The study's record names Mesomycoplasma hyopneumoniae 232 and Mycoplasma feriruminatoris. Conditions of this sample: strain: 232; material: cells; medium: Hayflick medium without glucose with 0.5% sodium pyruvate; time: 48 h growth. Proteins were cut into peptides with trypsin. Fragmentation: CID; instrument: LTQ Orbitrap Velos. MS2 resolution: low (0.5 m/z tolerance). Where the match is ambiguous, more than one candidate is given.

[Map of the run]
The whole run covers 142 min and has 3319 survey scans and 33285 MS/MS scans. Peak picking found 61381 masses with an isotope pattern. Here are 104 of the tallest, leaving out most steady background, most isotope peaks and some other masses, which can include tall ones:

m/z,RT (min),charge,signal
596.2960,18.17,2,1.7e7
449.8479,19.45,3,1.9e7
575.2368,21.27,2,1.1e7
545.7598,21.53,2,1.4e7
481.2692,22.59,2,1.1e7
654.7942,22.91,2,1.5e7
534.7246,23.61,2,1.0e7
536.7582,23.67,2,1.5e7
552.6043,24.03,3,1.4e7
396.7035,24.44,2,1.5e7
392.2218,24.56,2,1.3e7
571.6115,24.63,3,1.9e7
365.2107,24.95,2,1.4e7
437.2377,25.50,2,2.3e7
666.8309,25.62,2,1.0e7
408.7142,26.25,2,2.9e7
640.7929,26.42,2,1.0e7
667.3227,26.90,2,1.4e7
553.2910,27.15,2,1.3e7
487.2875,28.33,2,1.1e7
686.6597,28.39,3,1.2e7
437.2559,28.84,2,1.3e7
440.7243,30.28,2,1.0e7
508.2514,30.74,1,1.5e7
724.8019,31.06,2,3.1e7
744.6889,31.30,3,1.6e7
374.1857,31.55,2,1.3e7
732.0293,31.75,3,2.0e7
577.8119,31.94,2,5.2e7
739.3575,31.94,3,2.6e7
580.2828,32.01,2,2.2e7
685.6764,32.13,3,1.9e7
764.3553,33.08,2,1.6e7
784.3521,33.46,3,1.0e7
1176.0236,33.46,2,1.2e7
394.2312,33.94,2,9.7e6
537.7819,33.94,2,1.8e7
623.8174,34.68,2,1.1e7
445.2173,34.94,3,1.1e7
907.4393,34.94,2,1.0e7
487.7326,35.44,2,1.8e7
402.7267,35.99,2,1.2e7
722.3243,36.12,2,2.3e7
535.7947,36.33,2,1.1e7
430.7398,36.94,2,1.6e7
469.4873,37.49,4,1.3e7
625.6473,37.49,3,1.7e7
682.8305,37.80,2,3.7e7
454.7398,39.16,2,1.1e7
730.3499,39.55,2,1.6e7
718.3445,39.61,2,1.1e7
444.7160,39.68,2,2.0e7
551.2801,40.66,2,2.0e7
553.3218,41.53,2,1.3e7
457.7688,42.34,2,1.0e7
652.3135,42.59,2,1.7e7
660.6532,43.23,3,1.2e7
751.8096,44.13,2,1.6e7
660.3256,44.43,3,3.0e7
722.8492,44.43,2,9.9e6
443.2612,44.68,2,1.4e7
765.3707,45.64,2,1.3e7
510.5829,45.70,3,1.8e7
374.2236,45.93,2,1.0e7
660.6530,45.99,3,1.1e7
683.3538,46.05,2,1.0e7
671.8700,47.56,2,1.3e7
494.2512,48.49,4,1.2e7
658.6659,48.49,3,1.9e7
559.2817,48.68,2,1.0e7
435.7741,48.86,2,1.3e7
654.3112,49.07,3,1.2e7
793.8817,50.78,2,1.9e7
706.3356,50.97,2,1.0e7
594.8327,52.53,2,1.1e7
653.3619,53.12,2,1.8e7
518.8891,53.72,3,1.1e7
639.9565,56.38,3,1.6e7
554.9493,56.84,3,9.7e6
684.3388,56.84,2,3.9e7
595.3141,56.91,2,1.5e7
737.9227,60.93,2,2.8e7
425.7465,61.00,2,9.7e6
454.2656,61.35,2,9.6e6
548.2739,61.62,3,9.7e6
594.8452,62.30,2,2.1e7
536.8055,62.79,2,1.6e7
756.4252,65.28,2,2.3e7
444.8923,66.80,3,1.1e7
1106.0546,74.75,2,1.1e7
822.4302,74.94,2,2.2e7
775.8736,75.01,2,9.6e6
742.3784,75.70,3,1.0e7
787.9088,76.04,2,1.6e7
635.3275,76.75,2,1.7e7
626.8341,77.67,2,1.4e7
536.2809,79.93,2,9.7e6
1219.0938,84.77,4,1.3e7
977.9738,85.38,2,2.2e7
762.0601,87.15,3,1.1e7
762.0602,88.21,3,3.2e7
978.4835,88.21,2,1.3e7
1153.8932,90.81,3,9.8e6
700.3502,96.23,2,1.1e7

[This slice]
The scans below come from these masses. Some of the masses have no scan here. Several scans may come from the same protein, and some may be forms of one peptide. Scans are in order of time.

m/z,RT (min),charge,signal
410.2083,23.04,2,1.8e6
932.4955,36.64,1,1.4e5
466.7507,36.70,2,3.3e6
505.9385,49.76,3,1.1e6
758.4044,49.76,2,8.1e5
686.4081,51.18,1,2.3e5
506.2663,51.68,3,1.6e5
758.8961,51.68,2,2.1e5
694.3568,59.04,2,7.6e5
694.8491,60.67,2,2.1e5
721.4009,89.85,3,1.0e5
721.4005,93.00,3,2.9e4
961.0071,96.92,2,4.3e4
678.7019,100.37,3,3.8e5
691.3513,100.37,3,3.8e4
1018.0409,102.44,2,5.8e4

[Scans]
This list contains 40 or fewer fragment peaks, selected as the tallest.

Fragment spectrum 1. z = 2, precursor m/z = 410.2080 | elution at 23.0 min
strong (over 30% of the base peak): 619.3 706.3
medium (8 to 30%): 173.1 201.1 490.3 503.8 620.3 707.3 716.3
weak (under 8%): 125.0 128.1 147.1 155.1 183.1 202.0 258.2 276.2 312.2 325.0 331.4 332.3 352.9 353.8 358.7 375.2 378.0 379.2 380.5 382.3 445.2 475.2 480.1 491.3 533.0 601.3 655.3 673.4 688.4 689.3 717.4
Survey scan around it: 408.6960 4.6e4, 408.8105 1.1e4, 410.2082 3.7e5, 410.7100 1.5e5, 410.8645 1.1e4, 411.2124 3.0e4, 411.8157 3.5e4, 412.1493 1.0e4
Possible sequences:
- LSEDVEK	0.99
Protein: Uncharacterized protein (mhp385, Q600R9, Mesomycoplasma hyopneumoniae)
Marked peaks: 619.3 -> y5, 706.3 -> y6, 620.3 -> y5 iso1, 707.3 -> y6 iso1, 201.1 -> b2, 490.3 -> y4, 173.1 -> a2, 375.2 -> y3, 688.4 -> y6-H2O, 491.3 -> y4 iso1, 601.3 -> y5-H2O, 312.2 -> b3-H2O, 673.4 -> b6, 445.2 -> b4, 183.1 -> b2-H2O, 276.2 -> y2, 655.3 -> b6-H2O, 147.1 -> y1

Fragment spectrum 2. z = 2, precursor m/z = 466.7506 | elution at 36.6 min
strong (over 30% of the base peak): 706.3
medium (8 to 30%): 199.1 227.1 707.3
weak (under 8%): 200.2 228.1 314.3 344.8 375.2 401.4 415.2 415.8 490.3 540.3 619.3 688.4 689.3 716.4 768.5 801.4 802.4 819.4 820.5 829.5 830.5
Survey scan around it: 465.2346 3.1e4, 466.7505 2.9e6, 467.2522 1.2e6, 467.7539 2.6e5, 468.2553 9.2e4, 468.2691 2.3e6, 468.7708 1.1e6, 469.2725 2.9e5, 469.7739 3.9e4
Against scan 1, the neutral mass is about 113.09 Da heavier. Recurring here: scan 1's y3, y5 and y6.
Possible sequences:
- LLSEDVEK	0.99
Protein: Uncharacterized protein (mhp385, Q600R9, Mesomycoplasma hyopneumoniae)
Marked peaks: 706.3 -> y6, 707.3 -> y6 iso1, 199.1 -> a2, 227.1 -> b2, 415.2 -> a4, 801.4 -> y7-H2O, 688.4 -> y6-H2O, 819.4 -> y7, 401.4 -> y7-H2O 2+, 619.3 -> y5, 375.2 -> y3, 344.8 -> y6-H2O 2+, 820.5 -> y7 iso1, 540.3 -> b5-H2O

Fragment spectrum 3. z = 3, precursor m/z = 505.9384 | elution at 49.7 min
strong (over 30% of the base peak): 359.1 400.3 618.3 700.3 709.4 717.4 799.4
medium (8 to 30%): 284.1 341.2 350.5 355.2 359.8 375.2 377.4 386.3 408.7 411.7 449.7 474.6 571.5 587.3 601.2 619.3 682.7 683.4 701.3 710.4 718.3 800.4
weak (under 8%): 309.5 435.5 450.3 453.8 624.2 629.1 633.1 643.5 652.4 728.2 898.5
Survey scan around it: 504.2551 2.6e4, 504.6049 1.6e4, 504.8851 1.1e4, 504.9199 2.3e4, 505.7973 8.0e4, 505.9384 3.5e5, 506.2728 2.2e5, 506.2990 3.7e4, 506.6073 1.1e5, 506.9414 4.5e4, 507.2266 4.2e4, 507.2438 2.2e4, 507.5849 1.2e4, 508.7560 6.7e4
Possible sequences:
- KETLDLVVNENNK	0.99
Protein: Uncharacterized protein (mhp385, Q600R9, Mesomycoplasma hyopneumoniae)
Marked peaks: 700.3 -> b6, 618.3 -> y5, 799.4 -> b7, 717.4 -> y6, 359.1 -> b3 or y6 2+, 400.3 -> b7 2+, 449.7 -> b8 2+, 701.3 -> b6 iso1, 800.4 -> b7 iso1, 619.3 -> y5 iso1, 587.3 -> b5, 718.3 -> y6 iso1, 601.2 -> y5-NH3, 571.5 -> b10 2+, 341.2 -> b3-H2O, 375.2 -> y3, 408.7 -> y7 2+, 898.5 -> b8, 309.5 -> y5 2+

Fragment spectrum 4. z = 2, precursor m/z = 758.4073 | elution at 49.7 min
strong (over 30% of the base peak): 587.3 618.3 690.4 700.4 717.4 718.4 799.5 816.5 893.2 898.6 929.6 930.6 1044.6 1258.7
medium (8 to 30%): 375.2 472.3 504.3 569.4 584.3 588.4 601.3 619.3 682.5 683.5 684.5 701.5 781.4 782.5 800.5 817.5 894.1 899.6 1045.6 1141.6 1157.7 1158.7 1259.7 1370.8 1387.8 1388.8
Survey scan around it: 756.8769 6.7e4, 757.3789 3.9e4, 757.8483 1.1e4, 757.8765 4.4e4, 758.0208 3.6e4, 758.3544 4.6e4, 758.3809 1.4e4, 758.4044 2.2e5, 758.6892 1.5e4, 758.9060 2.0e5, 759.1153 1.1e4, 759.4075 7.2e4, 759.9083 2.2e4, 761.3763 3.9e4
Same neutral mass as scan 3, in a different charge state and at about the same time. Recurring here: scan 3's b5, b6, b7, b8, y3, y5 and y6.
Possible sequences:
- KETLDLVVNENNK	0.99
Protein: Uncharacterized protein (mhp385, Q600R9, Mesomycoplasma hyopneumoniae)
Marked peaks: 717.4 -> y6, 929.6 -> y8, 618.3 -> y5, 816.5 -> y7, 799.5 -> b7, 1044.6 -> y9, 700.4 -> b6, 898.6 -> b8, 1258.7 -> y11, 587.3 -> b5, 718.4 -> y6 iso1, 930.6 -> y8 iso1, 817.5 -> y7 iso1, 1259.7 -> y11 iso1, 1387.8 -> y12, 1045.6 -> y9 iso1, 1388.8 -> y12 iso1, 800.5 -> b7 iso1, 899.6 -> b8 iso1, 1157.7 -> y10, 619.3 -> y5 iso1, 1141.6 -> b10, 601.3 -> y5-NH3, 782.5 -> b7-NH3, 569.4 -> b5-H2O, 701.5 -> b6 iso1, 682.5 -> b6-H2O, 781.4 -> b7-H2O, 588.4 -> b5 iso1, 375.2 -> y3, 504.3 -> y4, 1158.7 -> y10 iso1, 472.3 -> b4

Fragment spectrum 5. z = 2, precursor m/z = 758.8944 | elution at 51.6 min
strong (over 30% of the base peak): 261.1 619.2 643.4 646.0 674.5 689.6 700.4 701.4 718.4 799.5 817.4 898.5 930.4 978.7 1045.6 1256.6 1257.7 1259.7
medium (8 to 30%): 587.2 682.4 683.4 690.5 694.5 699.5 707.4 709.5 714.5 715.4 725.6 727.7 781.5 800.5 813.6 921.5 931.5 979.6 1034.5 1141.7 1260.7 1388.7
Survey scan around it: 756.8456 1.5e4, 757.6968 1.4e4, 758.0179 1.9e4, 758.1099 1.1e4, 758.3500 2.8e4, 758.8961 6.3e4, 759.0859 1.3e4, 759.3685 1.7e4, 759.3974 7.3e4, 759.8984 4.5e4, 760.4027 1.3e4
Compared with scan 4, the neutral mass is about 0.97 Da heavier. The peaks in common include that scan's b5, b6, b7, b8 and b10.
Possible sequences:
- KETLDLVVNEN(deam)NK	0.98
Protein: Uncharacterized protein (mhp385, Q600R9, Mesomycoplasma hyopneumoniae)
Marked peaks: 1256.6 -> b11, 718.4 -> y6, 930.4 -> y8, 1257.7 -> b11 iso1, 898.5 -> b8, 700.4 -> b6, 261.1 -> y2, 799.5 -> b7, 619.2 -> y5, 1045.6 -> y9, 817.4 -> y7, 1259.7 -> y11, 587.2 -> b5, 1141.7 -> b10, 1388.7 -> y12, 931.5 -> y8 iso1, 800.5 -> b7 iso1, 781.5 -> b7-H2O, 682.4 -> b6-H2O, 1260.7 -> y11 iso1

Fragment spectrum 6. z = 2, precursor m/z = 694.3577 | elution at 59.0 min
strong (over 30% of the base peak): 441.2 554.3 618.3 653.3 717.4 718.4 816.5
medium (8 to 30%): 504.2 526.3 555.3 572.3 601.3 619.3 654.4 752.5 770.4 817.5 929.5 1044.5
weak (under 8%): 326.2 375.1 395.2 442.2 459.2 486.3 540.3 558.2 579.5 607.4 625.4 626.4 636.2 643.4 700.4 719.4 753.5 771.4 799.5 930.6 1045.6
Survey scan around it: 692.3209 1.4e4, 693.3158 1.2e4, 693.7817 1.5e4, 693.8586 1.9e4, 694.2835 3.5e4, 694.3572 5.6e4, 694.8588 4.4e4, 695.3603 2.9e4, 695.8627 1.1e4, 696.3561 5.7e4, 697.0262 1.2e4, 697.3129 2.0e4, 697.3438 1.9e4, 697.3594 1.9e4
Compared with scan 3, the neutral mass is about 128.09 Da lighter. Recurring here: scan 3's y3, y5 and y6. Shifted by that mass: scan 3's b5 to 459.2 (b4 here), b6 to 572.3 (b5 here), b8 to 770.4 (b7 here).
Possible sequences:
- ETLDLVVNENNK	0.99
Protein: Uncharacterized protein (mhp385, Q600R9, Mesomycoplasma hyopneumoniae)
Marked peaks: 717.4 -> y6, 618.3 -> y5, 816.5 -> y7, 653.3 -> b6-H2O, 554.3 -> b5-H2O, 718.4 -> y6 iso1, 441.2 -> b4-H2O, 817.5 -> y7 iso1, 619.3 -> y5 iso1, 929.5 -> y8, 1044.5 -> y9, 654.4 -> b6-H2O iso1, 752.5 -> b7-H2O, 555.3 -> b5-H2O iso1, 572.3 -> b5, 770.4 -> b7, 601.3 -> y5-NH3, 504.2 -> y4, 930.6 -> y8 iso1, 375.1 -> y3, 799.5 -> y7-NH3, 1045.6 -> y9 iso1, 579.5 -> y10 2+, 771.4 -> b7 iso1, 643.4 -> a6, 459.2 -> b4, 753.5 -> b7-H2O iso1, 486.3 -> y4-H2O, 326.2 -> b3-H2O

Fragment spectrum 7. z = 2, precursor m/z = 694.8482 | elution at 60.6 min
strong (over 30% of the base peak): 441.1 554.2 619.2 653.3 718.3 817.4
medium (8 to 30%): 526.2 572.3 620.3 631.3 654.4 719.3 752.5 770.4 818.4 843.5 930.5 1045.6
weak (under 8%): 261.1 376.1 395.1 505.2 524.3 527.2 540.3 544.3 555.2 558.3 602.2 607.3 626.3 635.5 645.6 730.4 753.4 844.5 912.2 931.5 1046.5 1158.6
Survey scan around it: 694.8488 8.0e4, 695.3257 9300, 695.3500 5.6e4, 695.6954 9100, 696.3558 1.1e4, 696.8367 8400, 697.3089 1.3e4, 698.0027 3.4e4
Relative to scan 5, this peptide measures about 128.09 Da lighter. Shared peaks include that scan's y2, y5, y6, y7, y8 and y9. Moved by the same mass: that scan's b6 to 572.3 (b5 here), b8 to 770.4 (b7 here).
Possible sequences:
- ETLDLVVNEN(deam)NK	0.70
- ETLDLVVNENN(deam)K	0.25
Positional isomers that this scan does not fully resolve.
Protein: Uncharacterized protein (mhp385, Q600R9, Mesomycoplasma hyopneumoniae)
Marked peaks, assuming the first: 718.3 -> y6, 619.2 -> y5, 817.4 -> y7, 653.3 -> b6-H2O, 554.2 -> b5-H2O, 441.1 -> b4-H2O, 719.3 -> y6 iso1, 930.5 -> y8, 1045.6 -> y9, 818.4 -> y7 iso1, 752.5 -> b7-H2O, 620.3 -> y5 iso1, 770.4 -> b7, 572.3 -> b5, 654.4 -> b6-H2O iso1, 261.1 -> y2, 544.3 -> a5, 376.1 -> y3, 505.2 -> y4, 1158.6 -> y10, 602.2 -> y5-NH3, 1046.5 -> y9 iso1, 931.5 -> y8 iso1

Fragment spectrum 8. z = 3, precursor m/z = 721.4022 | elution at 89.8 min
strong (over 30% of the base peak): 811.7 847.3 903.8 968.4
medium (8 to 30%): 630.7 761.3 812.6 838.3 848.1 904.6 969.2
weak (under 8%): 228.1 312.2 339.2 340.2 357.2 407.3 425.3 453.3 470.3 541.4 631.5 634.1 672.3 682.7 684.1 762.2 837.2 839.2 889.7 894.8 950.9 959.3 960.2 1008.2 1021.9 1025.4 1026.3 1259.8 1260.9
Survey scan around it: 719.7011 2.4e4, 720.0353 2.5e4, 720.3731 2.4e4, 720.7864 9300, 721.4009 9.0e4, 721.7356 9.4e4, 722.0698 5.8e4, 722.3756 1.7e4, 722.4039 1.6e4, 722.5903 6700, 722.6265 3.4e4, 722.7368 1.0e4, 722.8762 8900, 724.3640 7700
Possible sequences:
- LNEIATNFPSADQIIFLKK	0.99
Protein: Uncharacterized protein (mhp385, Q600R9, Mesomycoplasma hyopneumoniae)
Marked peaks: 847.3 -> y15 2+, 968.4 -> y17 2+, 903.8 -> y16 2+, 811.7 -> y14 2+, 838.3 -> y15-H2O 2+ or y15-NH3 2+, 630.7 -> y11 2+, 761.3 -> y13 2+, 357.2 -> b3, 1259.8 -> y11, 1260.9 -> y11 iso1, 453.3 -> b4-NH3, 340.2 -> b3-NH3, 470.3 -> b4, 228.1 -> b2, 339.2 -> b3-H2O, 889.7 -> y7

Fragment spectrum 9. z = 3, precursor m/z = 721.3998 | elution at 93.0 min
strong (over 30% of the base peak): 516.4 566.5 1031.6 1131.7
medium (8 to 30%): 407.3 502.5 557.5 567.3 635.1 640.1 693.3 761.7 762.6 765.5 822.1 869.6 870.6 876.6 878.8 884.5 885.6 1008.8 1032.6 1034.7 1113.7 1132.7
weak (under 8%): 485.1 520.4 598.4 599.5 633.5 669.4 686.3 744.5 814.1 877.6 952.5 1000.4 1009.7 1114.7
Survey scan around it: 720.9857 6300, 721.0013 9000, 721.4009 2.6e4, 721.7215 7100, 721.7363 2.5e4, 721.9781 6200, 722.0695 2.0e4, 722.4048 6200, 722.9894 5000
Possible sequences:
- KLNEIATNFPSADQIIFLK	0.99
Protein: Uncharacterized protein (mhp385, Q600R9, Mesomycoplasma hyopneumoniae)
Marked peaks: 566.5 -> y10 2+, 1031.6 -> b9, 1131.7 -> y10, 516.4 -> b9 2+, 884.5 -> b8, 878.8 -> b16 2+, 1032.6 -> b9 iso1, 640.1 -> y11 2+, 1132.7 -> y10 iso1, 407.3 -> y3, 557.5 -> y10-H2O 2+, 876.6 -> y7, 1008.8 -> b18 2+ or y18-H2O 2+, 502.5 -> y4-H2O, 822.1 -> b15 2+, 885.6 -> b8 iso1, 869.6 -> b16-H2O 2+, 1034.7 -> y9, 765.5 -> b14 2+, 669.4 -> b6, 633.5 -> y5, 877.6 -> y7 iso1, 598.4 -> b5, 520.4 -> y4, 744.5 -> y6-NH3

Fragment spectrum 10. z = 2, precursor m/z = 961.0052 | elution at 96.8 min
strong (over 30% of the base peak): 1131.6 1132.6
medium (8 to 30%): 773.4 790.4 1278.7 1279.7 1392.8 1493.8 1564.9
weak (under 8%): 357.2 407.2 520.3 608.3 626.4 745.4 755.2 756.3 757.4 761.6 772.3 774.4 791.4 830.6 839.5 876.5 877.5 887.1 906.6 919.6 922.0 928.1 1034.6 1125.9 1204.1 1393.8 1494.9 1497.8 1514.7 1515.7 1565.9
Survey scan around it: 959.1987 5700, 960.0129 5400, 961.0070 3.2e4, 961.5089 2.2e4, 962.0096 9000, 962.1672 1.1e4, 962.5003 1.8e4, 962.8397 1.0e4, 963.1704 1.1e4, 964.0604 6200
Against scan 9, this peptide measures about 241.18 Da lighter. Recurring here: scan 9's y3, y4, y7, y9 and y10. Shifted by that mass: that scan's b5 to 357.2 (b3 here), b9 to 790.4 (b7 here).
Possible sequences:
- NEIATNFPSADQIIFLK	0.99
Protein: Uncharacterized protein (mhp385, Q600R9, Mesomycoplasma hyopneumoniae)
Marked peaks: 1131.6 -> y10, 1132.6 -> y10 iso1, 1278.7 -> y11, 773.4 -> b7-NH3, 790.4 -> b7, 1279.7 -> y11 iso1, 1493.8 -> y13, 1392.8 -> y12, 1564.9 -> y14, 1494.9 -> y13 iso1, 1565.9 -> y14 iso1, 407.2 -> y3, 1034.6 -> y9, 1393.8 -> y12 iso1, 876.5 -> y7, 791.4 -> b7 iso1, 357.2 -> b3, 772.3 -> b7-H2O, 774.4 -> b7-NH3 iso1, 520.3 -> y4, 1514.7 -> b14, 626.4 -> b6-NH3, 877.5 -> y7 iso1, 761.6 -> y6, 839.5 -> y15 2+, 1497.8 -> b14-NH3, 1515.7 -> b14 iso1

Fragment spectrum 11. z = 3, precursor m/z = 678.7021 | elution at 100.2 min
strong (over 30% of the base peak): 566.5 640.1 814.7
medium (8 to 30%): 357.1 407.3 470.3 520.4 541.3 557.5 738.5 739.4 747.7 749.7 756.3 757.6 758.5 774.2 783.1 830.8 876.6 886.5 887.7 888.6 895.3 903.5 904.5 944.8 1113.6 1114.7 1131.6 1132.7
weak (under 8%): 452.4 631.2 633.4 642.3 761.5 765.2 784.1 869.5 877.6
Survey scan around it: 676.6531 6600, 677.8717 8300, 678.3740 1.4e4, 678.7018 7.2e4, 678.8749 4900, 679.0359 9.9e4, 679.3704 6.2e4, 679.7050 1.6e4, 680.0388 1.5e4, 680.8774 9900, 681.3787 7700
Against scan 10, the neutral mass is about 113.09 Da heavier. The peaks in common include that scan's y3, y4, y6, y7 and y10. Shifted by that mass: that scan's b3 to 470.3 (b4 here), b7 to 903.5 (b8 here).
Possible sequences:
- LNEIATNFPSADQIIFLK	0.99
Protein: Uncharacterized protein (mhp385, Q600R9, Mesomycoplasma hyopneumoniae)
Marked peaks: 566.5 -> y10 2+, 814.7 -> b15 2+, 640.1 -> y11 2+, 407.3 -> y3, 747.7 -> y13 2+, 756.3 -> b7, 903.5 -> b8, 783.1 -> y14 2+, 557.5 -> y10-H2O 2+, 1131.6 -> y10, 944.8 -> b17 2+, 520.4 -> y4, 1113.6 -> y10-H2O, 738.5 -> y13-H2O 2+ or b7-H2O, 357.1 -> b3, 876.6 -> y7, 1114.7 -> y10-H2O iso1, 541.3 -> b5, 470.3 -> b4, 761.5 -> y6, 633.4 -> y5, 642.3 -> b6

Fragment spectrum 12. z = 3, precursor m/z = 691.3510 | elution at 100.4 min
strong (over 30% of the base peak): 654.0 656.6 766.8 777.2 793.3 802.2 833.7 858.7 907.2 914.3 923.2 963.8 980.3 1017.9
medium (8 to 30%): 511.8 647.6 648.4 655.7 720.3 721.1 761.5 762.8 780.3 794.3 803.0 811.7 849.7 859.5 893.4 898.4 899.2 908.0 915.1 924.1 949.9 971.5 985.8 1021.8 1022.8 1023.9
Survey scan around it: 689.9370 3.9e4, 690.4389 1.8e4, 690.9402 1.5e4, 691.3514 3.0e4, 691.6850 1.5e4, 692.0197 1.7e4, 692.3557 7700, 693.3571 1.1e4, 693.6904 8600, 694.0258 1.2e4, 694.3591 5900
Possible sequences:
- LNEIATNFPSADQIIFLK and a calcium ion in place of two protons (+37.947 Da), position not fixed by the fragments	0.40
- another sequence or form	0.60
Protein: Uncharacterized protein (mhp385, Q600R9, Mesomycoplasma hyopneumoniae), if the peptide is right
Marked peaks: 802.2 -> y14 2+, 923.2 -> y16 2+, 858.7 -> y15 2+, 980.3 -> y17 2+, 907.2 -> b16 2+, 833.7 -> b15 2+, 914.3 -> y7, 656.6 -> b12 2+, 766.8 -> y13 2+, 777.2 -> b14 2+, 963.8 -> b17 2+, 720.3 -> b13 2+, 915.1 -> y7 iso1, 761.5 -> y6

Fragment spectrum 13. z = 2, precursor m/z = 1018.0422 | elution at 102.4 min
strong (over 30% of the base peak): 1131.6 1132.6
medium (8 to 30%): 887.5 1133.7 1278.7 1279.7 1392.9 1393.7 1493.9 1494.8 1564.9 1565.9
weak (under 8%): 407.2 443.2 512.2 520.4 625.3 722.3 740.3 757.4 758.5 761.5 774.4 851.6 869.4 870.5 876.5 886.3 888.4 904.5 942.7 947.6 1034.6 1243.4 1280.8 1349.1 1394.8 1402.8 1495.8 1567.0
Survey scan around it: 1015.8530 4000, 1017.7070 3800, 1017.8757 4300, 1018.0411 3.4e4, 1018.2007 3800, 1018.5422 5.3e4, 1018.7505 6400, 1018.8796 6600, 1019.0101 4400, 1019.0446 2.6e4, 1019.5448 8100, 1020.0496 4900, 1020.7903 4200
Against scan 11, this peptide measures about 0.99 Da heavier. Recurring here: that scan's y3, y4, y6 and y10.
Possible sequences:
- LN(deam)EIATNFPSADQIIFLK	0.60
- LNEIATN(deam)FPSADQIIFLK	0.35
Positional isomers that this scan does not fully resolve.
Protein: Uncharacterized protein (mhp385, Q600R9, Mesomycoplasma hyopneumoniae)
Marked peaks, assuming the first: 1131.6 -> y10, 1132.6 -> y10 iso1, 1278.7 -> y11, 1392.9 -> y12, 1279.7 -> y11 iso1, 1493.9 -> y13, 1564.9 -> y14, 1494.8 -> y13 iso1, 1393.7 -> y12 iso1, 887.5 -> b8-NH3, 1565.9 -> y14 iso1, 904.5 -> b8, 520.4 -> y4, 407.2 -> y3, 886.3 -> b8-H2O, 757.4 -> b7, 888.4 -> b8-NH3 iso1, 947.6 -> y8, 761.5 -> y6, 1034.6 -> y9, 740.3 -> b7-NH3, 625.3 -> b6-H2O, 443.2 -> a4, 1402.8 -> b13

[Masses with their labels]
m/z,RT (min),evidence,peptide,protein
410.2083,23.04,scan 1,LSEDVEK,mhp385
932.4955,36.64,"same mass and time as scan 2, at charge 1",LLSEDVEK,mhp385
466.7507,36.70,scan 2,LLSEDVEK,mhp385
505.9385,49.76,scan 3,KETLDLVVNENNK,mhp385
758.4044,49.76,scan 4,KETLDLVVNENNK,mhp385
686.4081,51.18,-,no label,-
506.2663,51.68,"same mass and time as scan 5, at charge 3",KETLDLVVNEN(deam)NK,mhp385
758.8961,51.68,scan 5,KETLDLVVNEN(deam)NK,mhp385
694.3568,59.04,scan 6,ETLDLVVNENNK,mhp385
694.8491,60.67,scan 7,ETLDLVVNEN(deam)NK (site uncertain),mhp385
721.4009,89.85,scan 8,LNEIATNFPSADQIIFLKK,mhp385
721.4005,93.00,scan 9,KLNEIATNFPSADQIIFLK,mhp385
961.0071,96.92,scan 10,NEIATNFPSADQIIFLK,mhp385
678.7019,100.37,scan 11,LNEIATNFPSADQIIFLK,mhp385
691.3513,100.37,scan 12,"LNEIATNFPSADQIIFLK plus a calcium ion in place of two protons (+37.947 Da), site not determined (only a guess)","mhp385, if the peptide is right"
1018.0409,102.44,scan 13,LN(deam)EIATNFPSADQIIFLK (site uncertain),mhp385

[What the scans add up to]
- Scans 1, 2, 3, 4, 5, 6, 7, 8, 9, 10, 11 and 13: 8 peptides of Uncharacterized protein (mhp385, Q600R9, Mesomycoplasma hyopneumoniae). These scans cover residues 808-847 of its 988 residues. Scan 12 may belong here too.